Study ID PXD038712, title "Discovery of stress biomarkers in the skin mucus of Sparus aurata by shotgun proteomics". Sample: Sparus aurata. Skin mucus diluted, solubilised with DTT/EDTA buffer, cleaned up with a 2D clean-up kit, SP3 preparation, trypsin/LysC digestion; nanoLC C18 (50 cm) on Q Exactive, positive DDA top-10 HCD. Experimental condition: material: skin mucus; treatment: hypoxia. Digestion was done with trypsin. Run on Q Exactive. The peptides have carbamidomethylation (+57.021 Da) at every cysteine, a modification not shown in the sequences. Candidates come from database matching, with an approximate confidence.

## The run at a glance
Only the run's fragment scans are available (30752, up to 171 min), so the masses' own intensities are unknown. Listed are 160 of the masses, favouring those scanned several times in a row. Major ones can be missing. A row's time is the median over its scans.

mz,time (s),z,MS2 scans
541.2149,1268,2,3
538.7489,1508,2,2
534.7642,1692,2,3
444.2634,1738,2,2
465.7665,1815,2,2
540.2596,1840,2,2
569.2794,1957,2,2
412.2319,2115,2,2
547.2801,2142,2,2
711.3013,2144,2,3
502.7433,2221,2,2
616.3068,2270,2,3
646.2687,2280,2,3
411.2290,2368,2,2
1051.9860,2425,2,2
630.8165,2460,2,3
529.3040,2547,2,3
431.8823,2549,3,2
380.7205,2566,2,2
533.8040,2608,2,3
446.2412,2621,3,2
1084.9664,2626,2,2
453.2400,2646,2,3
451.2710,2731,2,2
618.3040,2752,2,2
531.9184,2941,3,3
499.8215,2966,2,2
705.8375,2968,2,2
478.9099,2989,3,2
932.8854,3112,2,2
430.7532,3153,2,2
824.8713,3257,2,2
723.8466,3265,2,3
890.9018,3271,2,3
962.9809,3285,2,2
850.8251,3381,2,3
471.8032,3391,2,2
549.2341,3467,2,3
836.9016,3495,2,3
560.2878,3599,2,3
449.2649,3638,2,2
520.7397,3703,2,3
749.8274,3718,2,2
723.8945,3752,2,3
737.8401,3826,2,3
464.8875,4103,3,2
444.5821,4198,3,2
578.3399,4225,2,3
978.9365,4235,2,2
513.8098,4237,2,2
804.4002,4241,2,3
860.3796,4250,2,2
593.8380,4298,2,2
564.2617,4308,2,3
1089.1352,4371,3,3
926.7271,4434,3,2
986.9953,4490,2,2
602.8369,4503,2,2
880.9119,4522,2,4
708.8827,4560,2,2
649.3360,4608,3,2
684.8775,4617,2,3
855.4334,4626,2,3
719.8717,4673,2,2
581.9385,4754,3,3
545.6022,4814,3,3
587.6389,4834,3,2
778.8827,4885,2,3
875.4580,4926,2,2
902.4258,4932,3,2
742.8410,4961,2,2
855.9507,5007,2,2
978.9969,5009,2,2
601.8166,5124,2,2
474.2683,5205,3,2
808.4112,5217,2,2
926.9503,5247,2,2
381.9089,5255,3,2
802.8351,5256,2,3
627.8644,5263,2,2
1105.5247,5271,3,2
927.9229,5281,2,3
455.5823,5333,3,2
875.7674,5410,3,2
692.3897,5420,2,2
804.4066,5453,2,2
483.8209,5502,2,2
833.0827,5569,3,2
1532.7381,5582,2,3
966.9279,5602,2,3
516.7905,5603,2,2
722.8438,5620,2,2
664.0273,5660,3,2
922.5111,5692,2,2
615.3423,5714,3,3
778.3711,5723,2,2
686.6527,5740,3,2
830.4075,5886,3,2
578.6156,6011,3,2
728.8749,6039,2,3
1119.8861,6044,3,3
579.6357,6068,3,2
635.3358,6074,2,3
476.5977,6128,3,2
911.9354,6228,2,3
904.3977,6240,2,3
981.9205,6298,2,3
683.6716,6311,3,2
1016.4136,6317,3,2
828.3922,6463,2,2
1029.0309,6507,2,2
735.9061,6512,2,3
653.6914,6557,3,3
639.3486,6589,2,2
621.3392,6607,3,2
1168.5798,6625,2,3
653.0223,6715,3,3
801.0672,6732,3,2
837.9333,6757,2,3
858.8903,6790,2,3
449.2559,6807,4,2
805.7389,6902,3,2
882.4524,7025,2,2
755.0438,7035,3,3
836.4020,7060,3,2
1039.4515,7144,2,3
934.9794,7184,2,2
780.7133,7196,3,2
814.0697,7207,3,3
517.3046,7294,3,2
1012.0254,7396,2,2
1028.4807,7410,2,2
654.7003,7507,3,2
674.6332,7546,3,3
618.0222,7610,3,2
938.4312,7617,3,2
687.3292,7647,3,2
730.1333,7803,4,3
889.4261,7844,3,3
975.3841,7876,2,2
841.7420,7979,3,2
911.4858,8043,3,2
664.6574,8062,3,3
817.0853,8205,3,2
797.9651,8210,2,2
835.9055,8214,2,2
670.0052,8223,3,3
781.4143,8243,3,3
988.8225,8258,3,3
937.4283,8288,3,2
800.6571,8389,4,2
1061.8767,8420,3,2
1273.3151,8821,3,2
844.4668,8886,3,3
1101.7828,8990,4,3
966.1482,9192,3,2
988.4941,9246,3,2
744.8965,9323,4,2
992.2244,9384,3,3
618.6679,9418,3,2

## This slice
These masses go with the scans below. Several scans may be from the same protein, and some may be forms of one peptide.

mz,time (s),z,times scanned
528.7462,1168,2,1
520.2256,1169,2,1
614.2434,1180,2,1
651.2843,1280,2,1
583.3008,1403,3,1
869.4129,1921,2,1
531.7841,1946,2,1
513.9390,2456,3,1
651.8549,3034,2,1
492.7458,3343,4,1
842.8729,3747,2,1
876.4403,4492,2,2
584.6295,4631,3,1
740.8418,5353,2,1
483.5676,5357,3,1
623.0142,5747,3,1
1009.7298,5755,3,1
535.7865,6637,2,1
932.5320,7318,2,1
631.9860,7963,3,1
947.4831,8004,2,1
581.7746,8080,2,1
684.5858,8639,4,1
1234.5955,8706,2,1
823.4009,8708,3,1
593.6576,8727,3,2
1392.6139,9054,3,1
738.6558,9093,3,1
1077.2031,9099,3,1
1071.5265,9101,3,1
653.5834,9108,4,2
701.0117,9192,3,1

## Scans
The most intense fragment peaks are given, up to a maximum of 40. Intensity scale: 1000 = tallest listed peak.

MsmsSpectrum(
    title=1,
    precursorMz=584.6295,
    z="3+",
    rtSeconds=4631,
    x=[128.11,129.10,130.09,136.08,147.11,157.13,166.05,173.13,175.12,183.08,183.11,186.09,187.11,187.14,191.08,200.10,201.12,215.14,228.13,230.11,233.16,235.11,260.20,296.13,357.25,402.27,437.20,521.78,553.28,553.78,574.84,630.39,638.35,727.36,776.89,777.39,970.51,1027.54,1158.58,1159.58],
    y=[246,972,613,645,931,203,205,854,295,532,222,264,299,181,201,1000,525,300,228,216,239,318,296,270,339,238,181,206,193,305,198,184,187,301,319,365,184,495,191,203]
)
Peaks accounted for:
- 129.10: y1-H2O
- 130.09: y1-NH3
- 147.11: y1
- 183.08: b2-NH3
- 200.10: b2
- 260.20: y2
- 296.13: internal TGH
- 402.27: y4
- 727.36: y14^2
- 776.89: y15^2
- 777.39: y15^2+i
- 970.51: y9
- 1027.54: y10
- 1158.58: y11
- 1159.58: y11+i
Top hit: AQVTGHMGPDQLDAALK (99%)
Protein: Malate dehydrogenase (MDH2, A0A671X6Z0)

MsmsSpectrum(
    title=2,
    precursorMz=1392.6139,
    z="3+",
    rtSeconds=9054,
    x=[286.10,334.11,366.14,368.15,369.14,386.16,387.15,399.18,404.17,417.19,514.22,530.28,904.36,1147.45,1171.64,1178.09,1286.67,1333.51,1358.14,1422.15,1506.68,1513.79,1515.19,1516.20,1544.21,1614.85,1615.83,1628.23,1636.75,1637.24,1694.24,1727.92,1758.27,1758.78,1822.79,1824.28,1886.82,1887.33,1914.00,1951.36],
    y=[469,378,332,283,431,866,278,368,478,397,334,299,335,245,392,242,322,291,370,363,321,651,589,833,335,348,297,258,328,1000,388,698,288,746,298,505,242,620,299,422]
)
Peaks accounted for:
- 286.10: b3-H2O
- 386.16: y3-H2O
- 387.15: y3-NH3
- 399.18: b4-H2O
- 404.17: y3
- 417.19: b4
- 514.22: y4-H2O
- 530.28: b5
- 904.36: y8
- 1147.45: y11
- 1171.64: b10
- 1286.67: b11
- 1333.51: y13
- 1422.15: b24^2
- 1506.68: b26-NH3^2
- 1513.79: b13
- 1515.19: b26^2
- 1614.85: b14
- 1628.23: b29-NH3^2
- 1636.75: b29^2
- 1727.92: b15
- 1758.27: b32^2
- 1758.78: b32^2+i
- 1822.79: b33^2
- 1886.82: b34^2
- 1887.33: b34^2+i
- 1914.00: b16
Top hit: DSTLIMQLLRDNLTLWTSDHACEEGEGGEGGEEQQEQ (90%)
Protein: 14-3-3 domain-containing protein (ywhaq, A0A671YNB7)

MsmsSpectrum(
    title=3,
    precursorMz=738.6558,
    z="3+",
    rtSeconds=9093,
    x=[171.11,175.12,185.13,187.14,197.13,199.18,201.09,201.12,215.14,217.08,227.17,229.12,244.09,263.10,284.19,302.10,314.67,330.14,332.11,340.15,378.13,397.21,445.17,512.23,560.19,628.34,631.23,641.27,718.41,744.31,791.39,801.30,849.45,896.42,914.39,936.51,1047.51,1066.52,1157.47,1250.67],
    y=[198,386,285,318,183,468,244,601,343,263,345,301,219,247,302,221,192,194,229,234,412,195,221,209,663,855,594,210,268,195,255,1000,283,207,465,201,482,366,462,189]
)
Peaks accounted for:
- 302.10: internal DDA
- 330.14: b3
- 332.11: internal EDS
- 378.13: internal FDD
- 397.21: y3
- 445.17: b4
- 512.23: y4
- 560.19: b5
- 631.23: b6
- 641.27: y5
- 744.31: b7
- 801.30: y6
- 914.39: y7
- 1157.47: y9
Top hit: [Gln->pyro-Glu]-QAFDDAIAELDQLCEDSYK (99%)
Protein: 14-3-3 domain-containing protein (ywhaq, A0A671YNB7)

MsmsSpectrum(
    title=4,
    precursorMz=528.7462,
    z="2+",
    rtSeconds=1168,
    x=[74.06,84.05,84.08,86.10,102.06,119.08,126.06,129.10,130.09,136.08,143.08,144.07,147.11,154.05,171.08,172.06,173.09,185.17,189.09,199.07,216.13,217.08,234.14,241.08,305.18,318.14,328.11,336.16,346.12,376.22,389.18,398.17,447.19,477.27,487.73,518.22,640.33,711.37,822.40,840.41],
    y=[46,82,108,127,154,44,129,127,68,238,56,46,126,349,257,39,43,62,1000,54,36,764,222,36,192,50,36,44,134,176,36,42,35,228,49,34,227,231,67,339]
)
Peaks accounted for:
- 74.06: imm T
- 84.05: imm E-H2O
- 84.08: imm K-NH3
- 102.06: imm E
- 129.10: y1-H2O
- 130.09: y1-NH3
- 136.08: imm Y
- 143.08: internal AA
- 147.11: y1
- 173.09: internal TA
- 189.09: a2
- 199.07: b2-H2O
- 216.13: y2-H2O
- 217.08: b2
- 234.14: y2
- 305.18: y3
- 318.14: internal AYT-H2O
- 328.11: b3-H2O
- 336.16: internal AYT
- 346.12: b3
- 376.22: y4
- 477.27: y5
- 640.33: y6
- 711.37: y7
- 822.40: y8-H2O
- 840.41: y8
Top hit: SEEAYTAASK (99%)
Protein: 14-3-3 domain-containing protein (ywhaq, A0A671YNB7)

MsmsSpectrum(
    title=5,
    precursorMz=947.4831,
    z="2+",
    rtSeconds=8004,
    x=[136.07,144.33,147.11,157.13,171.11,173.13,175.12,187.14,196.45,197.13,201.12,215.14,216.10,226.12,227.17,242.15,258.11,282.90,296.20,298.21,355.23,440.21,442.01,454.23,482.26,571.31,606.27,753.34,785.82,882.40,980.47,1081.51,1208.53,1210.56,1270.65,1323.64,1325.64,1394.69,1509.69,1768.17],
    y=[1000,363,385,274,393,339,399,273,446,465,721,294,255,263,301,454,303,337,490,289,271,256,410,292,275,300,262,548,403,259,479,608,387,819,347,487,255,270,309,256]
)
Peaks accounted for:
- 147.11: y1
- 171.11: internal VA
- 173.13: internal TV-CO
- 187.14: a2
- 197.13: b2-H2O
- 201.12: internal TV
- 215.14: b2
- 216.10: internal SQ
- 258.11: internal ADA
- 296.20: b3-H2O
- 482.26: b5-H2O
- 571.31: b6
- 606.27: y5
- 753.34: y6
- 980.47: y8
- 1081.51: y9
- 1210.56: y10
- 1323.64: y11
- 1394.69: y12
- 1509.69: y13
Top hit: LTVADALETVQFEDSQK (90%)
Protein: cAMP-dependent protein kinase type I-alpha regulatory subunit (PRKAR1A, A0A671UCD8)

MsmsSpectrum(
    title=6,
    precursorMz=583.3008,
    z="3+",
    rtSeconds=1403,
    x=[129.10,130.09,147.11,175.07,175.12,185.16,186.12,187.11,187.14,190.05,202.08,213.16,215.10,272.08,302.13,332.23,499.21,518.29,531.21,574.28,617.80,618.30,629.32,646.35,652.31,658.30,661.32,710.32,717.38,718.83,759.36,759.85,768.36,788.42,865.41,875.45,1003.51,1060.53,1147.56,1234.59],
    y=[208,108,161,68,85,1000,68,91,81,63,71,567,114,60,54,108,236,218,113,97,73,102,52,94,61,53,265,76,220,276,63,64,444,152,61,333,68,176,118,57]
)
Peaks accounted for:
- 129.10: y1-H2O
- 130.09: y1-NH3
- 147.11: y1
- 175.07: internal SS
- 185.16: a2
- 186.12: internal GK
- 187.11: internal VD-CO
- 213.16: b2
- 215.10: internal VD
- 302.13: internal VDS
- 332.23: y3
- 518.29: y5
- 574.28: y12^2
- 617.80: y13^2
- 618.30: y13^2+i
- 629.32: y6-NH3
- 646.35: y6
- 652.31: y14-H2O^2
- 661.32: y14^2
- 717.38: y7
- 718.83: y15^2
- 759.36: y16-H2O^2
- 759.85: y16-NH3^2
- 768.36: y16^2
- 788.42: y8
- 875.45: y9
- 1003.51: y10
- 1060.53: y11
- 1147.56: y12
- 1234.59: y13
Top hit: VLVDSSSGQSAAQGEGKK (99%)
Protein: Cleavage and polyadenylation specificity factor subunit 1 (CPSF1, A0A671UN50)

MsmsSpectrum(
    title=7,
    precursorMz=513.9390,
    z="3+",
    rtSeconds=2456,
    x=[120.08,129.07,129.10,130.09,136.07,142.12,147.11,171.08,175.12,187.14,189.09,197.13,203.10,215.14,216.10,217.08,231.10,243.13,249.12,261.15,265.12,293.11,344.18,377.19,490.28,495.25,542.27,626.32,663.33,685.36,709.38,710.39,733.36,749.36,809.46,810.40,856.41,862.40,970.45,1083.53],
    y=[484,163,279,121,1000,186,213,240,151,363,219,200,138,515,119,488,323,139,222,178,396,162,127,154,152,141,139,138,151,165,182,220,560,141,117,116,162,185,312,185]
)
Peaks accounted for:
- 129.10: y1-H2O
- 130.09: y1-NH3
- 147.11: y1
- 187.14: a2
- 197.13: b2-H2O
- 215.14: b2
- 344.18: b3
- 542.27: y9^2
- 626.32: y5
- 663.33: y11^2
- 856.41: y7
- 970.45: y8
- 1083.53: y9
Top hit: LTEIINTEHENVK (99%)
Protein: Glycerol-3-phosphate dehydrogenase [NAD(+)] (LOC115577296, A0A671WUQ5)

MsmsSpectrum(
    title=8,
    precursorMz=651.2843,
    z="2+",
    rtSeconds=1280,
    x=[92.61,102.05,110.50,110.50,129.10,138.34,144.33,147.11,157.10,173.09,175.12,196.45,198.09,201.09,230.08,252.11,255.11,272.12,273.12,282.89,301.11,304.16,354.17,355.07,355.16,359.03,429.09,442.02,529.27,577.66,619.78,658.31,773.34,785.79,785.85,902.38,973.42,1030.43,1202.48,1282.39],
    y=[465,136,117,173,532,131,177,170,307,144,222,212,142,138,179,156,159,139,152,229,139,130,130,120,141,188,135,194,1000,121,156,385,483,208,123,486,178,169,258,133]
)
Peaks accounted for:
- 102.05: imm E
- 129.10: a2
- 157.10: b2
- 173.09: internal AE-CO
- 175.12: y1
- 201.09: internal AE
- 230.08: internal GDG
- 272.12: b3
- 301.11: internal GDGA
- 304.16: y2
- 355.16: internal EPGA
- 529.27: y5
- 658.31: y6
- 773.34: y7
- 902.38: y8
- 973.42: y9
- 1202.48: y12
Top hit: VGDGAEDEPGAER (99%)
Protein: Tripartite motif containing 44 (TRIM44, A0A671XTV8)

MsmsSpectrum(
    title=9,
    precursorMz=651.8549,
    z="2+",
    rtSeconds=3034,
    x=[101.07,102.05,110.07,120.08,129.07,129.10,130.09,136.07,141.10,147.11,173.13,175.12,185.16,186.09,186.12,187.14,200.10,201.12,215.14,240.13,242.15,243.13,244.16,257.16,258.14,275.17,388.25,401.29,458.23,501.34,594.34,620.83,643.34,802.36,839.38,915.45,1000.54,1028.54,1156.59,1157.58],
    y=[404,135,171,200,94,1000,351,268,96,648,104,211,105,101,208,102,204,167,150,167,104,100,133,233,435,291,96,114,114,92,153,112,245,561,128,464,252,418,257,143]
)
Peaks accounted for:
- 101.07: imm Q
- 102.05: imm E
- 129.10: y1-H2O
- 130.09: y1-NH3
- 147.11: y1
- 215.14: internal EL-CO
- 242.15: internal LQ
- 243.13: internal EL
- 257.16: y2-H2O
- 258.14: y2-NH3
- 275.17: y2
- 388.25: y3
- 458.23: b8^2
- 501.34: y4
- 594.34: y10^2
- 643.34: p-NH3^2
- 802.36: b7
- 915.45: b8
- 1000.54: a9
- 1028.54: b9
- 1156.59: b10
Top hit: DRSQVSELLQK (99%)
Protein: GTPase IMAP family member 4-like (LOC115595766, A0A671XD59)

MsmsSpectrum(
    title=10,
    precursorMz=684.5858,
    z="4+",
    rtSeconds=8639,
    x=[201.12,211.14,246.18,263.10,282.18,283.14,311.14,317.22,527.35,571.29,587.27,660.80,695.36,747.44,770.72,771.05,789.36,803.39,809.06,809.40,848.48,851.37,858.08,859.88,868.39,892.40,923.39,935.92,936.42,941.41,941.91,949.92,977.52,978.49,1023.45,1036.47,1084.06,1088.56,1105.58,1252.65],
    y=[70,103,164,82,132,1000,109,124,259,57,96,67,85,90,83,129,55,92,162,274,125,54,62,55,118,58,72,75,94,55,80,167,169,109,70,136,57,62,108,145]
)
Peaks accounted for:
- 211.14: internal PL
- 246.18: y2
- 263.10: internal FD
- 282.18: internal PLA
- 283.14: a2
- 311.14: b2
- 317.22: y3
- 527.35: y5
- 695.36: y12^2
- 747.44: y7
- 770.72: y22^3
- 771.05: y22^3+i
- 809.06: y23^3
- 809.40: y23^3+i
- 848.48: y8
- 858.08: y24^3
- 977.52: y9
- 1023.45: b19^2
- 1088.56: y10-NH3
- 1105.58: y10
- 1252.65: y11
Top hit: YFDGSGGNNHALLHFQETGYPLAVK (99%)
Protein: Ubiquitin carboxyl-terminal hydrolase (USP5, A0A671YFJ7)

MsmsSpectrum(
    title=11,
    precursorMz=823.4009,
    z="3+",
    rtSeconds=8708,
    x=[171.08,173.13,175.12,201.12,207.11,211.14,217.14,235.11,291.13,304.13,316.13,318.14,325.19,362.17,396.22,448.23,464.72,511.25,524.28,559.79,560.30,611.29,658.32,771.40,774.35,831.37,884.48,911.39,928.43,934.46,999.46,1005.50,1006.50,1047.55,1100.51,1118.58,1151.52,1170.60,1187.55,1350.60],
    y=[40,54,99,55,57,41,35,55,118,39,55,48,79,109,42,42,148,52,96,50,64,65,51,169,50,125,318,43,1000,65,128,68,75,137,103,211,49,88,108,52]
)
Peaks accounted for:
- 175.12: y1
- 207.11: internal YA-CO
- 211.14: b2
- 235.11: internal YA
- 318.14: internal PGY
- 325.19: internal PVQ
- 396.22: internal PVQA
- 448.23: y3
- 464.72: y7^2
- 511.25: internal LYAY
- 611.29: y4
- 658.32: internal PVQADF
- 771.40: b7
- 774.35: y5
- 831.37: y6
- 884.48: b8
- 911.39: y7-NH3
- 928.43: y7
- 999.46: y8
- 1047.55: b9
- 1100.51: y9
- 1118.58: b10
- 1187.55: y10
- 1350.60: y11
Top hit: IPVQADFLYAYSTAPGYYSWR (99%)
Protein: Caspase-3 (CASP3, A0A671VEE6)

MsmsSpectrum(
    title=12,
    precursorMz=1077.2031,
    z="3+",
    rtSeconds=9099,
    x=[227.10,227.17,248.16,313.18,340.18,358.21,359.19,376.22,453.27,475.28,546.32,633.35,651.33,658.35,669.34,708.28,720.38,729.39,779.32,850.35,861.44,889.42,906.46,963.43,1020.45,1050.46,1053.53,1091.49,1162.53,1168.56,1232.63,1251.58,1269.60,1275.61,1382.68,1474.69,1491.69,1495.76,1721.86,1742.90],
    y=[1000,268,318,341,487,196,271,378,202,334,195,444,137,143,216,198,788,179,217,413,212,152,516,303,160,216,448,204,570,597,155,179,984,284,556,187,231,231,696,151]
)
Peaks accounted for:
- 227.17: internal IL
- 248.16: y2
- 313.18: b3
- 358.21: y3-H2O
- 359.19: y3-NH3
- 376.22: y3
- 475.28: y4
- 546.32: y5
- 633.35: y6
- 658.35: b6
- 708.28: internal PFTACM
- 720.38: y7
- 729.39: b7
- 889.42: b8
- 906.46: y8
- 1020.45: b9
- 1053.53: y9
- 1091.49: b10
- 1162.53: b11
- 1168.56: y10
- 1251.58: y11-H2O
- 1269.60: y11
- 1275.61: b12
- 1382.68: y12
- 1491.69: b14
- 1495.76: y13
Top hit: AQIPFTACMAALSEP[Oxidation]EILTDFWSSAVQTK via the M+1 peak (90%)
Protein: Ubiquitin carboxyl-terminal hydrolase (USP5, A0A671YFJ7)

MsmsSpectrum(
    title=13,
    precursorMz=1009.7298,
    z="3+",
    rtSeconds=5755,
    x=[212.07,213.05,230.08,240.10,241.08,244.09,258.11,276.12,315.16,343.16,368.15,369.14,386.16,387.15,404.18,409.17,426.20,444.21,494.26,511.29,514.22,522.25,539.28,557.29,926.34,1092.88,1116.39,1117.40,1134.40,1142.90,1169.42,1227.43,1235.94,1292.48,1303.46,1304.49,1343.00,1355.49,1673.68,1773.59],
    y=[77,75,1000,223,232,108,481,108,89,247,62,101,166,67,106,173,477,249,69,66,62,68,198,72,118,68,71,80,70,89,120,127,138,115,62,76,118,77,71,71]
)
Peaks accounted for:
- 212.07: b2-H2O
- 213.05: b2-NH3
- 230.08: b2
- 244.09: internal GEG
- 258.11: y2-H2O
- 276.12: y2
- 315.16: a3
- 343.16: b3
- 386.16: y3-H2O
- 387.15: y3-NH3
- 404.18: y3
- 426.20: b4-H2O
- 444.21: b4
- 514.22: y4-H2O
- 539.28: b5-H2O
- 557.29: b5
- 926.34: y8
- 1134.40: y21-NH3^2
- 1142.90: y21^2
- 1169.42: y11
- 1227.43: y22-NH3^2
- 1235.94: y22^2
- 1292.48: y23^2
- 1343.00: y24^2
- 1355.49: y13
Top hit: DNLTLWTSDHACEEGEGGEGGEEQQEQ and a sodium ion in place of a proton (+21.982 Da), position not fixed by the fragments (40%)
Protein: 14-3-3 domain-containing protein (ywhaq, A0A671YNB7), if the peptide is right

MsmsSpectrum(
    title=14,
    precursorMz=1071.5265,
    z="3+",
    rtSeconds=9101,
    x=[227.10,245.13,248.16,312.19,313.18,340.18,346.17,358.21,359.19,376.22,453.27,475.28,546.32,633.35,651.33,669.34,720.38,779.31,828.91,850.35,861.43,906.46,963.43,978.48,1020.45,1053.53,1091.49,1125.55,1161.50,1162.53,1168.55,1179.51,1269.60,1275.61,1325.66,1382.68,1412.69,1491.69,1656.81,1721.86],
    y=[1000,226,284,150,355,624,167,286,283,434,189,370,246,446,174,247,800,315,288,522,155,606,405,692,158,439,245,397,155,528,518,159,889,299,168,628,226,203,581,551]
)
Peaks accounted for:
- 227.10: internal EP
- 245.13: internal PF
- 248.16: y2
- 313.18: b3
- 340.18: internal PEI
- 346.17: internal PFT
- 358.21: y3-H2O
- 359.19: y3-NH3
- 376.22: y3
- 453.27: internal PEIL
- 475.28: y4
- 546.32: y5
- 633.35: y6
- 669.34: internal PEILTD
- 720.38: y7
- 861.43: y15^2
- 906.46: y8
- 1020.45: b9
- 1053.53: y9
- 1091.49: b10
- 1162.53: b11
- 1168.55: y10
- 1269.60: y11
- 1275.61: b12
- 1382.68: y12
- 1491.69: b14
- 1721.86: y15
Top hit: AQIPFTACMAALSEPEILTDFWSSAVQTK (99%)
Protein: Ubiquitin carboxyl-terminal hydrolase (USP5, A0A671YFJ7)

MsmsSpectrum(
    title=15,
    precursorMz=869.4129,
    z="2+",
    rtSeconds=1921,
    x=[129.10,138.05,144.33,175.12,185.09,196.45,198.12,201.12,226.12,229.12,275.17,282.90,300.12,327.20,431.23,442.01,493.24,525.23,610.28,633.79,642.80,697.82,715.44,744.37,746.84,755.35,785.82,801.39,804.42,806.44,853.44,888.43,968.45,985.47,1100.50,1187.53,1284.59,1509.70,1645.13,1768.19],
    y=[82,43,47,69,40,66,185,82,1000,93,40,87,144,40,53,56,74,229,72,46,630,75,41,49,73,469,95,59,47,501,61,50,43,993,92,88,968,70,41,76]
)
Peaks accounted for:
- 175.12: y1
- 185.09: internal PS
- 198.12: internal PQ-CO
- 201.12: a2
- 226.12: internal PQ
- 229.12: b2
- 300.12: internal PSD
- 431.23: y5
- 493.24: y12^2
- 525.23: internal PQPSD
- 633.79: y15-H2O^2
- 642.80: y15^2
- 697.82: y16-H2O^2
- 744.37: y9
- 746.84: y17-NH3^2
- 755.35: y17^2
- 801.39: y10
- 888.43: y11
- 968.45: y12-NH3
- 985.47: y12
- 1100.50: y13
- 1187.53: y14
- 1284.59: y15
- 1509.70: y17
Top hit: EVPQPSDPSGGANAAAGGR (99%)
Protein: Jupiter microtubule associated homolog 1b (jpt1, A0A671XB28)

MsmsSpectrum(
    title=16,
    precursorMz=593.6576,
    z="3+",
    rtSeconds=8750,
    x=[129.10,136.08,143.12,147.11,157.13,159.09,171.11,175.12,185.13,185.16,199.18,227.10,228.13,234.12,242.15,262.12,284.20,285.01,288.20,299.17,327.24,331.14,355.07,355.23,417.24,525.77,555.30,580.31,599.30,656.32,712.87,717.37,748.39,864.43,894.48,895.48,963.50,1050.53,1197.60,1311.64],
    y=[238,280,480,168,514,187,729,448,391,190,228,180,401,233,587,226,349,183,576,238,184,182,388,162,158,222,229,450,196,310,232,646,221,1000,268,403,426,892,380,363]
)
Peaks accounted for:
- 136.08: imm Y
- 143.12: a2
- 157.13: internal LA-CO
- 171.11: b2
- 175.12: y1
- 185.13: internal LA
- 228.13: internal LN
- 234.12: internal NF-CO
- 242.15: internal GLA
- 262.12: internal NF
- 284.20: b3
- 288.20: y2
- 299.17: internal ALN
- 327.24: a4
- 355.23: b4
- 417.24: y3
- 525.77: y8^2
- 580.31: y4
- 599.30: y9^2
- 656.32: y10^2
- 712.87: y11^2
- 717.37: y5
- 748.39: y12^2
- 864.43: y6
- 963.50: y7
- 1050.53: y8
- 1197.60: y9
- 1311.64: y10
Top hit: LGLALNFSVFHYEIR (99%)
Protein: 14-3-3 domain-containing protein (ywhaq, A0A671YNB7)

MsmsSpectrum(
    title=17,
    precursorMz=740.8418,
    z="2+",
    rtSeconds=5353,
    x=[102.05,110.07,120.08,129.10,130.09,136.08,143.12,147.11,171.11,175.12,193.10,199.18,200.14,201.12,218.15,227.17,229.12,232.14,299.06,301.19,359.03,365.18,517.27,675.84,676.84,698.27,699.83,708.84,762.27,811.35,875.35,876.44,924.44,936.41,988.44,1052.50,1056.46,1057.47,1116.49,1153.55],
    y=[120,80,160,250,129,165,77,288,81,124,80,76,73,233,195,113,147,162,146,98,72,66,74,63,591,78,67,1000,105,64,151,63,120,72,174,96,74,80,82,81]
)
Peaks accounted for:
- 102.05: imm E
- 129.10: y1-H2O
- 130.09: y1-NH3
- 147.11: y1
- 200.14: y2-H2O
- 201.12: y2-NH3
- 218.15: y2
- 301.19: y3-CH4SO
- 365.18: y3
- 698.27: b6-CH4SO
- 708.84: p-CH4SO^2
- 762.27: b6
- 811.35: b7-CH4SO
- 875.35: b7
- 924.44: b8-CH4SO
- 988.44: b8
- 1052.50: b9-CH4SO
- 1116.49: b9
Top hit: [Acetyl]-M[Oxidation]EDRGDLIQM[Oxidation]AK (99%)
Protein: 14-3-3 domain-containing protein (ywhaq, A0A671YNB7)

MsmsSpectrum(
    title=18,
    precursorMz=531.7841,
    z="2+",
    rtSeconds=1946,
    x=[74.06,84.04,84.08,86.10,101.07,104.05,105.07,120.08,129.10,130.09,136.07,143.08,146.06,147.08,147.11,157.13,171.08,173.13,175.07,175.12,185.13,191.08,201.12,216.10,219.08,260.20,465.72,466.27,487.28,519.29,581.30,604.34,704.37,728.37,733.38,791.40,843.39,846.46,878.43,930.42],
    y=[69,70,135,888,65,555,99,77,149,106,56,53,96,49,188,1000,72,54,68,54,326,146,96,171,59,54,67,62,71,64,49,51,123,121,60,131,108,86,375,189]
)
Peaks accounted for:
- 84.04: imm Q-NH3
- 84.08: imm K-NH3
- 86.10: imm L/I
- 101.07: imm Q
- 129.10: y1-H2O
- 130.09: y1-NH3
- 147.08: internal SS-CO
- 147.11: y1
- 157.13: a2
- 173.13: internal LS-CO
- 175.07: internal SS
- 185.13: b2
- 201.12: internal LS
- 260.20: y2
- 519.29: y4
- 704.37: y6
- 791.40: y7
- 878.43: y8
Top hit: ALSSGQCVLK (99%)
Protein: Fumarylacetoacetate hydrolase domain containing 2A (FAHD2A, A0A671U587)
Likely interfering peptide: MSDFDRYK/2 at m/z 531.24, with b2 219.08, y3 466.27, y4 581.30, y5 728.37, y6 843.39, y7 930.42

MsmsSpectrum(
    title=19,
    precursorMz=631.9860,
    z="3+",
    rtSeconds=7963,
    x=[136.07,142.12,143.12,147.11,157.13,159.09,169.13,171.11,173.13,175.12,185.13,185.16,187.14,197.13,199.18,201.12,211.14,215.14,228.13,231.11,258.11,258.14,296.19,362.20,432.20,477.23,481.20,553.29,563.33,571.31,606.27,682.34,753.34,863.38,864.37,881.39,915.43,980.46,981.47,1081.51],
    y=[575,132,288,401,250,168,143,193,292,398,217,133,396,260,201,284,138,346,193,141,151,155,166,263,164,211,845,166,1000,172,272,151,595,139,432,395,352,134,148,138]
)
The same neutral mass as scan 5, at another charge. Recurring here: that scan's b2, b6, y1, y5, y6, y8 and y9.
Peaks accounted for:
- 143.12: internal VA-CO
- 147.11: y1
- 157.13: internal AL-CO
- 171.11: internal VA
- 173.13: internal TV-CO
- 185.13: internal AL
- 187.14: a2
- 197.13: b2-H2O
- 201.12: internal TV
- 215.14: b2
- 228.13: internal VQ
- 258.11: internal ADA
- 258.14: y2-NH3
- 296.19: b3-H2O
- 362.20: y3
- 432.20: y7-H2O^2
- 477.23: y4
- 553.29: b6-H2O
- 571.31: b6
- 606.27: y5
- 753.34: y6
- 863.38: y7-H2O
- 864.37: y7-NH3
- 881.39: y7
- 980.46: y8
- 981.47: y8+i
- 1081.51: y9
Top hit: LTVADALETVQFEDSQK (99%)
Protein: cAMP-dependent protein kinase type I-alpha regulatory subunit (PRKAR1A, A0A671UCD8)

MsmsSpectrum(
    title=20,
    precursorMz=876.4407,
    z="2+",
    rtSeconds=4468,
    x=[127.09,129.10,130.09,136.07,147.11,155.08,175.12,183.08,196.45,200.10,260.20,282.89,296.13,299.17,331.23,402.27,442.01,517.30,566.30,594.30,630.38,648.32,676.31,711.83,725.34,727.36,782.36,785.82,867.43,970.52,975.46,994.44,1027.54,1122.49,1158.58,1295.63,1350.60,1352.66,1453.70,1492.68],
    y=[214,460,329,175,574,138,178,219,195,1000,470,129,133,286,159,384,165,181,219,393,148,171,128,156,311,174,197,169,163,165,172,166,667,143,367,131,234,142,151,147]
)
The same neutral mass as scan 1, at another charge, but 3 min earlier. The peaks in common include that scan's b2, y1, y2, y4, y9, y10, y11 and y14^2.
Peaks accounted for:
- 127.09: internal GP-CO
- 129.10: y1-H2O
- 130.09: y1-NH3
- 147.11: y1
- 155.08: internal GP
- 183.08: b2-NH3
- 200.10: b2
- 260.20: y2
- 296.13: internal TGH
- 299.17: b3
- 331.23: y3
- 402.27: y4
- 517.30: y5
- 566.30: a6
- 594.30: b6
- 630.38: y6
- 648.32: y12^2
- 725.34: b7
- 727.36: y14^2
- 782.36: b8
- 867.43: p-H2O^2
- 970.52: y9
- 994.44: b10
- 1027.54: y10
- 1122.49: b11
- 1158.58: y11
- 1295.63: y12
- 1350.60: b13
- 1352.66: y13
- 1453.70: y14
- 1492.68: b15
Top hit: AQVTGHMGPDQLDAALK (99%)
Protein: Malate dehydrogenase (MDH2, A0A671X6Z0)

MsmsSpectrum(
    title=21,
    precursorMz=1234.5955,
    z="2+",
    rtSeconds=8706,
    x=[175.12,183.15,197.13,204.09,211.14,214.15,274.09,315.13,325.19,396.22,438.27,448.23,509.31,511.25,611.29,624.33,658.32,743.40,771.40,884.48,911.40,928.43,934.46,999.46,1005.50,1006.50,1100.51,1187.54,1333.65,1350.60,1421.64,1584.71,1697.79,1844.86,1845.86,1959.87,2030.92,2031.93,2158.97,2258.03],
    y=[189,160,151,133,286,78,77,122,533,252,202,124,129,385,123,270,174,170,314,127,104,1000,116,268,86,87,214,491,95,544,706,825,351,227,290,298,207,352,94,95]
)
Same neutral mass as scan 11, at another charge and at about the same time. The peaks in common include scan 11's y1, y3, y4, y7, y8, y9, y10 and y11.
Peaks accounted for:
- 175.12: y1
- 183.15: a2
- 197.13: internal PV
- 211.14: b2
- 315.13: internal QAD
- 325.19: internal PVQ
- 396.22: internal PVQA
- 438.27: b4
- 448.23: y3
- 509.31: b5
- 511.25: internal LYAY
- 611.29: y4
- 624.33: b6
- 658.32: internal PVQADF
- 743.40: a7
- 771.40: b7
- 884.48: b8
- 911.40: y7-NH3
- 928.43: y7
- 999.46: y8
- 1100.51: y9
- 1187.54: y10
- 1350.60: y11
- 1421.64: y12
- 1584.71: y13
- 1697.79: y14
- 1844.86: y15
- 1845.86: y15+i
- 1959.87: y16
- 2030.92: y17
- 2031.93: y17+i
- 2158.97: y18
- 2258.03: y19
Top hit: IPVQADFLYAYSTAPGYYSWR (99%)
Protein: Caspase-3 (CASP3, A0A671VEE6)

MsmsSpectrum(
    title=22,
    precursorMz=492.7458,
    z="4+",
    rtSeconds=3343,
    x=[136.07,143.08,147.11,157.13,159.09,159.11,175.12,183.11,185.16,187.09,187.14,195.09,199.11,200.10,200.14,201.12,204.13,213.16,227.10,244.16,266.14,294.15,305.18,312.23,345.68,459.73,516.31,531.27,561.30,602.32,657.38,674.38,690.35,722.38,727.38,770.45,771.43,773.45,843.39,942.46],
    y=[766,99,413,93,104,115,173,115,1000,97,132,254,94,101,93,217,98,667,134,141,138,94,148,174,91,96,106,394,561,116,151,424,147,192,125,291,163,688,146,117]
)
Peaks accounted for:
- 136.07: imm Y
- 143.08: b2
- 147.11: y1
- 843.39: y7
- 942.46: y8
Top hit: AALGHDYVAQVEQHSSQK (60%)
Protein: Hematopoietic cell-specific Lyn substrate 1 (hcls1, A0A671W328), if the peptide is right

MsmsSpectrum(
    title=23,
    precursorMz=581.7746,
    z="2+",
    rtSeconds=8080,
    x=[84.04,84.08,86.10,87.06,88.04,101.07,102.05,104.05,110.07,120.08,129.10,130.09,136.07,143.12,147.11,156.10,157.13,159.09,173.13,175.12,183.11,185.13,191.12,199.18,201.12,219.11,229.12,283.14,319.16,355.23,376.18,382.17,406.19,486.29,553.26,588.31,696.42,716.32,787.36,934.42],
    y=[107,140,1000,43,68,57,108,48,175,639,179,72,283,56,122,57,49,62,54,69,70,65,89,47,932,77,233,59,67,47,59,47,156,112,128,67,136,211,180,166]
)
Peaks accounted for:
- 84.08: imm K-NH3
- 86.10: imm L/I
- 88.04: a1
- 120.08: imm F
- 129.10: y1-H2O
- 130.09: y1-NH3
- 136.07: imm Y
- 147.11: y1
- 191.12: internal FA-CO
- 201.12: a2
- 219.11: internal FA
- 229.12: b2
- 319.16: y3
- 376.18: b3
- 382.17: internal FAY
- 406.19: y4
- 553.26: y5
- 716.32: y6
- 787.36: y7
- 934.42: y8
Top hit: DIFAYFSGDK (99%)
Protein: Thioredoxin domain-containing protein 17 (TXNDC17, A0A671TLT8)

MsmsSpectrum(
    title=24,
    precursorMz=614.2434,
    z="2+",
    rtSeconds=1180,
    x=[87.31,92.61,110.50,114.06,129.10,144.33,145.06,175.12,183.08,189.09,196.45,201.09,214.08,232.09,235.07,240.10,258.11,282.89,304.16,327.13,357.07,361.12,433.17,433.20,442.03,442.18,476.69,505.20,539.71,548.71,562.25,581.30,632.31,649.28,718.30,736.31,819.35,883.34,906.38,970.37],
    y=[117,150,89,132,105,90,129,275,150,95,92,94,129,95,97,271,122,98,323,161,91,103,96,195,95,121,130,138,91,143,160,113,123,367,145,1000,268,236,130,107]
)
Peaks accounted for:
- 114.06: b1
- 145.06: internal SG
- 175.12: y1
- 183.08: b2-H2O
- 201.09: b2
- 214.08: internal SGS-H2O
- 232.09: internal SGS
- 235.07: internal SM[Oxidation]
- 240.10: b3-H2O
- 258.11: b3
- 304.16: y2
- 327.13: b4-H2O
- 433.17: y7-H2O^2
- 433.20: y3
- 442.18: y7^2
- 476.69: y8-H2O^2
- 505.20: y9-H2O^2
- 548.71: y10-H2O^2
- 562.25: y4
- 649.28: y5
- 718.30: y6-H2O
- 736.31: y6
- 819.35: y7-CH4SO
- 883.34: y7
- 906.38: y8-CH4SO
- 970.37: y8
Top hit: [Acetyl]-ASGSM[Oxidation]SSEEER (99%)
Protein: cAMP-dependent protein kinase type I-alpha regulatory subunit (PRKAR1A, A0A671UCD8)

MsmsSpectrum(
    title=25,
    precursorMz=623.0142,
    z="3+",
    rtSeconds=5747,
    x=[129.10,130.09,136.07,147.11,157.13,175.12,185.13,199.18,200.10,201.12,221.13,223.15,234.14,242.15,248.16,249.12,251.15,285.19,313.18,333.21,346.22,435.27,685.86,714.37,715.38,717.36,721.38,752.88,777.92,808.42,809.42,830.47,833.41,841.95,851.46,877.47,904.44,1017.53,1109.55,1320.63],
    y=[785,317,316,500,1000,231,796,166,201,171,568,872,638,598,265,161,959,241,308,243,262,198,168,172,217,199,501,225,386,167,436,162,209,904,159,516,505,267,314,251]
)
Peaks accounted for:
- 129.10: y1-H2O
- 130.09: y1-NH3
- 147.11: y1
- 157.13: a2
- 185.13: b2
- 200.10: internal AGA
- 234.14: y2
- 242.15: b3
- 285.19: a4
- 313.18: b4
- 333.21: y3
- 685.86: y12^2
- 721.38: y13^2
- 777.92: y14^2
- 841.95: y16^2
- 877.47: y17^2
Top hit: LAGALAEEGRPLDQIVSK (99%)
Protein: Triokinase/FMN cyclase (TKFC, A0A671VJH6)
Likely interfering peptide: HLLALSSELANARDETK/3 at m/z 623.33, with y2 248.16, b2 251.15, b4 435.27, y7 833.41, b8 851.46, y8 904.44, y9 1017.53, y12 1320.63

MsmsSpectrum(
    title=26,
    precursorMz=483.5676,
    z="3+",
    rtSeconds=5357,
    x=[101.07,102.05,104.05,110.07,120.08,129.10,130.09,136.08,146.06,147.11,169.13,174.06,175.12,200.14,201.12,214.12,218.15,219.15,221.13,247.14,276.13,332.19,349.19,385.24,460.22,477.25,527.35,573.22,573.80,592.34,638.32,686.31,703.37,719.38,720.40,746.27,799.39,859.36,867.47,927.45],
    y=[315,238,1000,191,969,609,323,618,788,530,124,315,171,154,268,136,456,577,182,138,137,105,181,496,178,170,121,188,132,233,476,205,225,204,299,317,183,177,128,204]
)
Peaks accounted for:
- 101.07: imm Q
- 102.05: imm E
- 104.05: imm M
- 129.10: y1-H2O
- 130.09: y1-NH3
- 146.06: a1
- 147.11: y1
- 174.06: b1
- 200.14: y2-H2O
- 201.12: y2-NH3
- 218.15: y2
- 349.19: y3
- 460.22: y4-NH3
- 477.25: y4
- 573.80: y10^2
- 638.32: y11^2
- 746.27: b6
- 859.36: b7
Top hit: [Acetyl]-MEDRGDLIQMAK (99%)
Protein: 14-3-3 domain-containing protein (ywhaq, A0A671YNB7)
Likely interfering peptide: VFQFLNAK/2 at m/z 483.77, with b2 247.14, y3 332.19, y5 592.34, y6 720.40, y7 867.47

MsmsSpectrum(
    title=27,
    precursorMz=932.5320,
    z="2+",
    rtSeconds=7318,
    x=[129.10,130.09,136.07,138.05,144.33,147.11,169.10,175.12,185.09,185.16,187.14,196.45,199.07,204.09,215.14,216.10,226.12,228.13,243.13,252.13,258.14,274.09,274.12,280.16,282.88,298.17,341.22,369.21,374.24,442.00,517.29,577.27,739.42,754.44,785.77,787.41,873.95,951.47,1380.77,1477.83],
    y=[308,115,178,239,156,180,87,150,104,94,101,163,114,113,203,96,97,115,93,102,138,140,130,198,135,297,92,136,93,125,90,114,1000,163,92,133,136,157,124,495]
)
Peaks accounted for:
- 129.10: y1-H2O
- 130.09: y1-NH3
- 147.11: y1
- 169.10: internal AP
- 187.14: a2
- 215.14: b2
- 228.13: internal VQ
- 243.13: internal EL
- 252.13: internal PPG
- 258.14: y2-NH3
- 298.17: b3-H2O
- 341.22: internal VLQ
- 369.21: b4-H2O
- 374.24: y3
- 739.42: y15^2
- 1380.77: y14
- 1477.83: y15
Top hit: LTTAPPGGELAVLQAAVQK (90%)
Protein: Triokinase/FMN cyclase (TKFC, A0A671VJH6)

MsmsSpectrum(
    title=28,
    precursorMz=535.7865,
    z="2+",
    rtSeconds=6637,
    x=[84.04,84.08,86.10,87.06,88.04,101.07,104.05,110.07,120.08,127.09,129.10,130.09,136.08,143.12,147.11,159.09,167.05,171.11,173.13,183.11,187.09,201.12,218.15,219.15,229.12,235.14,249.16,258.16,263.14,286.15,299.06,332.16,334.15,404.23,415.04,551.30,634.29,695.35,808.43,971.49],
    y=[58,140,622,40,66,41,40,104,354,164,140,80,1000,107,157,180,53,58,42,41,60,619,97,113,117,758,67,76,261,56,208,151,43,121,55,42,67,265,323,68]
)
Peaks accounted for:
- 84.08: imm K-NH3
- 86.10: imm L/I
- 120.08: imm F
- 129.10: y1-H2O
- 130.09: y1-NH3
- 136.08: imm Y
- 143.12: internal LG-CO
- 147.11: y1
- 159.09: imm W
- 171.11: internal LG
- 201.12: y2-NH3
- 218.15: y2
- 235.14: a2
- 263.14: b2
- 334.15: internal FW
- 404.23: y3
- 551.30: y4
- 695.35: y6
- 808.43: y7
- 971.49: y8
Top hit: VYLGSFWAK (99%)
Protein: EH-domain containing 4 (ehd4, A0A671V8X3)

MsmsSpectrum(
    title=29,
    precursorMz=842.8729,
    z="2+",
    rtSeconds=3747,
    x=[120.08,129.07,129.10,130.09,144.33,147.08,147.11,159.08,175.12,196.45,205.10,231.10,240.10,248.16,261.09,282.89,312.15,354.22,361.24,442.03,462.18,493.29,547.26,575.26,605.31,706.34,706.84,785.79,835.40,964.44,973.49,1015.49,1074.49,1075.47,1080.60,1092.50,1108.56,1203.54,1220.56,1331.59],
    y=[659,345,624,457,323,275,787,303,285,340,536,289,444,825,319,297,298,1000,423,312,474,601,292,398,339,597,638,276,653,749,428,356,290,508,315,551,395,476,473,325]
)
Peaks accounted for:
- 120.08: imm F
- 129.10: y1-H2O
- 130.09: y1-NH3
- 147.11: y1
- 205.10: b2
- 231.10: internal ET
- 248.16: y2
- 261.09: internal ME
- 361.24: y3
- 605.31: y5
- 835.40: y7
- 964.44: y8
- 1074.49: y9-H2O
- 1075.47: y9-NH3
- 1092.50: y9
- 1203.54: y10-NH3
- 1220.56: y10
- 1331.59: y11-H2O
Top hit: FGMEQQETEEDITK (99%)
Protein: DNA-directed RNA polymerase subunit (POLR2A, A0A671VS92)

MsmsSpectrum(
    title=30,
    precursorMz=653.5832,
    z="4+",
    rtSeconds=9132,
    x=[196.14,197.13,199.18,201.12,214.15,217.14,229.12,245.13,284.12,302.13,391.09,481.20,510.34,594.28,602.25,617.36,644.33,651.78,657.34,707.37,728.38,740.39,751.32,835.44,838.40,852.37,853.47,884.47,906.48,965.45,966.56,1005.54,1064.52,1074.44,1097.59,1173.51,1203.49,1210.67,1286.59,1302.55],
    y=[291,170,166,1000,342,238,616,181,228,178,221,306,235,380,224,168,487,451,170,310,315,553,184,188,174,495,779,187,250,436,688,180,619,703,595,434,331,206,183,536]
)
Peaks accounted for:
- 201.12: a2
- 229.12: b2
- 391.09: internal CDD
- 481.20: internal LDDH
- 510.34: y4
- 651.78: b11^2
- 740.39: y6
- 853.47: y7
- 966.56: y8
- 1097.59: y9
- 1210.67: y10
- 1302.55: b11
Top hit: VEGELRDICDDVLMLLDDHLIK (90%)
Protein: 14-3-3 domain-containing protein (ywhaq, A0A671YNB7)

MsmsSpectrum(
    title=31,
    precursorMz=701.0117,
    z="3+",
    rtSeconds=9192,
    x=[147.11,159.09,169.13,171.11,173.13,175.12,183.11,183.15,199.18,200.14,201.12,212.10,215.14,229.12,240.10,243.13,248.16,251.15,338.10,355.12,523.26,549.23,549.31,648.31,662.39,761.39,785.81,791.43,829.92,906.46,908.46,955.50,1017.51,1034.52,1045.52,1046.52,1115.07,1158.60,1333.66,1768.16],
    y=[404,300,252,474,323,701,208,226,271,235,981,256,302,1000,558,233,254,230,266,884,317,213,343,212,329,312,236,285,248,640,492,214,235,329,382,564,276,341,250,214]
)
Peaks accounted for:
- 175.12: y1
- 212.10: a2
- 240.10: b2
- 338.10: b3-NH3
- 355.12: b3
- 523.26: y8^2
- 648.31: y5
- 761.39: y6
- 829.92: y13-NH3^2
- 908.46: y7
- 1045.52: y8
- 1158.60: y9
Top hit: [Gln->pyro-Glu]-QQDAQEFLLHFINMVER (99%)
Protein: Ubiquitin carboxyl-terminal hydrolase (USP5, A0A671YFJ7)
Likely interfering peptide: VELEAKVDALQDEINFLR/3 at m/z 701.38, with b2 229.12, y4 549.31, y5 662.39, y6 791.43, y7 906.46, b9 955.50, y8 1034.52, y11 1333.66

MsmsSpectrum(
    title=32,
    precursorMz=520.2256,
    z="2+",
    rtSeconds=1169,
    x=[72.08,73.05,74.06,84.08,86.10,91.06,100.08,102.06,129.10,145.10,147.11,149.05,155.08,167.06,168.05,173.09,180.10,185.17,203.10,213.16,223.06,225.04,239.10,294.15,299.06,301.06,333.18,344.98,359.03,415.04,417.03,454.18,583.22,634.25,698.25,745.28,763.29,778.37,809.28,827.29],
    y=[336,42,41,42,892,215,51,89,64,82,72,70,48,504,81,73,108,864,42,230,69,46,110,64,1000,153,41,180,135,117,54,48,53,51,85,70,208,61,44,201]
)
Peaks accounted for:
- 72.08: imm V
- 84.08: imm K-NH3
- 86.10: imm L/I
- 102.06: imm E
- 129.10: y1-H2O
- 147.11: y1
- 185.17: a2
- 213.16: b2
- 294.15: y2
- 454.18: y3
- 583.22: y4
- 634.25: y5-CH4SO
- 698.25: y5
- 763.29: y6-CH4SO
- 809.28: y6-H2O
- 827.29: y6
Top hit: LVEDECM[Oxidation]K (99%)
Protein: Thioredoxin domain-containing protein 17 (TXNDC17, A0A671TLT8)

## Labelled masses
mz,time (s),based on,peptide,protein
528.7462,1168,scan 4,SEEAYTAASK,ywhaq
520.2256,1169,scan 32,LVEDECM[Oxidation]K,TXNDC17
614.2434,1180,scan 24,[Acetyl]-ASGSM[Oxidation]SSEEER,PRKAR1A
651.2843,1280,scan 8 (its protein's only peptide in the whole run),VGDGAEDEPGAER,TRIM44 (rests on one peptide)
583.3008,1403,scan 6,VLVDSSSGQSAAQGEGKK,CPSF1
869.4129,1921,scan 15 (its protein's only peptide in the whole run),EVPQPSDPSGGANAAAGGR,jpt1 (rests on one peptide)
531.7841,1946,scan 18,ALSSGQCVLK,FAHD2A
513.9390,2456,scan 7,LTEIINTEHENVK,Glycerol-3-phosphate dehydrogenase [NAD(+)] (A0A671WUQ5)
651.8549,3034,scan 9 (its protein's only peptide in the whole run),DRSQVSELLQK,GTPase IMAP family member 4-like (A0A671XD59) (rests on one peptide)
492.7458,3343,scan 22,AALGHDYVAQVEQHSSQK (uncertain),"hcls1, if the peptide is right"
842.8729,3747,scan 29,FGMEQQETEEDITK,POLR2A
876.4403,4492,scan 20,AQVTGHMGPDQLDAALK,MDH2
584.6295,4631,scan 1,AQVTGHMGPDQLDAALK,MDH2
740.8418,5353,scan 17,[Acetyl]-M[Oxidation]EDRGDLIQM[Oxidation]AK,ywhaq
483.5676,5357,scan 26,[Acetyl]-MEDRGDLIQMAK,ywhaq
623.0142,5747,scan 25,LAGALAEEGRPLDQIVSK,TKFC
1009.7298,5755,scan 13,DNLTLWTSDHACEEGEGGEGGEEQQEQ + a sodium ion in place of a proton (+21.982 Da) (site open) (only a guess),"ywhaq, if the peptide is right"
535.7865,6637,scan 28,VYLGSFWAK,ehd4
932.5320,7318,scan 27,LTTAPPGGELAVLQAAVQK,TKFC
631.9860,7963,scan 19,LTVADALETVQFEDSQK,PRKAR1A
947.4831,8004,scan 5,LTVADALETVQFEDSQK,PRKAR1A
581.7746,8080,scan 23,DIFAYFSGDK,TXNDC17
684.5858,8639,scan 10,YFDGSGGNNHALLHFQETGYPLAVK,USP5
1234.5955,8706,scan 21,IPVQADFLYAYSTAPGYYSWR,CASP3
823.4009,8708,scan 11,IPVQADFLYAYSTAPGYYSWR,CASP3
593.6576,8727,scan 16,LGLALNFSVFHYEIR,ywhaq
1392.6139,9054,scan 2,DSTLIMQLLRDNLTLWTSDHACEEGEGGEGGEEQQEQ,ywhaq
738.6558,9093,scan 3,[Gln->pyro-Glu]-QAFDDAIAELDQLCEDSYK,ywhaq
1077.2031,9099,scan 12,AQIPFTACMAALSEP[Oxidation]EILTDFWSSAVQTK via the M+1 peak,USP5
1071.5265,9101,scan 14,AQIPFTACMAALSEPEILTDFWSSAVQTK,USP5
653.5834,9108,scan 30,VEGELRDICDDVLMLLDDHLIK,ywhaq
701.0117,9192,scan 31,[Gln->pyro-Glu]-QQDAQEFLLHFINMVER,USP5

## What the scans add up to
- Scans 2, 3, 4, 16, 17, 26 and 30: 6 peptides of 14-3-3 domain-containing protein (ywhaq, A0A671YNB7). These scans cover residues 1-12, 99-120, 163-172, 186-200 and 212-267 of its 267 residues. Scan 13 may belong here too.
- Scans 5, 19 and 24: 2 peptides of cAMP-dependent protein kinase type I-alpha regulatory subunit (PRKAR1A, A0A671UCD8). These scans cover residues 3-13 and 264-280 of its 380 residues.
- Scans 10, 12, 14 and 31: 3 peptides of Ubiquitin carboxyl-terminal hydrolase (USP5, A0A671YFJ7). These scans cover residues 220-244, 430-446 and 518-546 of its 847 residues.
- Scans 23 and 32: 2 peptides of Thioredoxin domain-containing protein 17 (TXNDC17, A0A671TLT8). These scans cover residues 26-35 and 105-112 of its 123 residues.
- Scans 25 and 27: 2 peptides of Triokinase/FMN cyclase (TKFC, A0A671VJH6). These scans cover residues 164-181 and 514-532 of its 583 residues.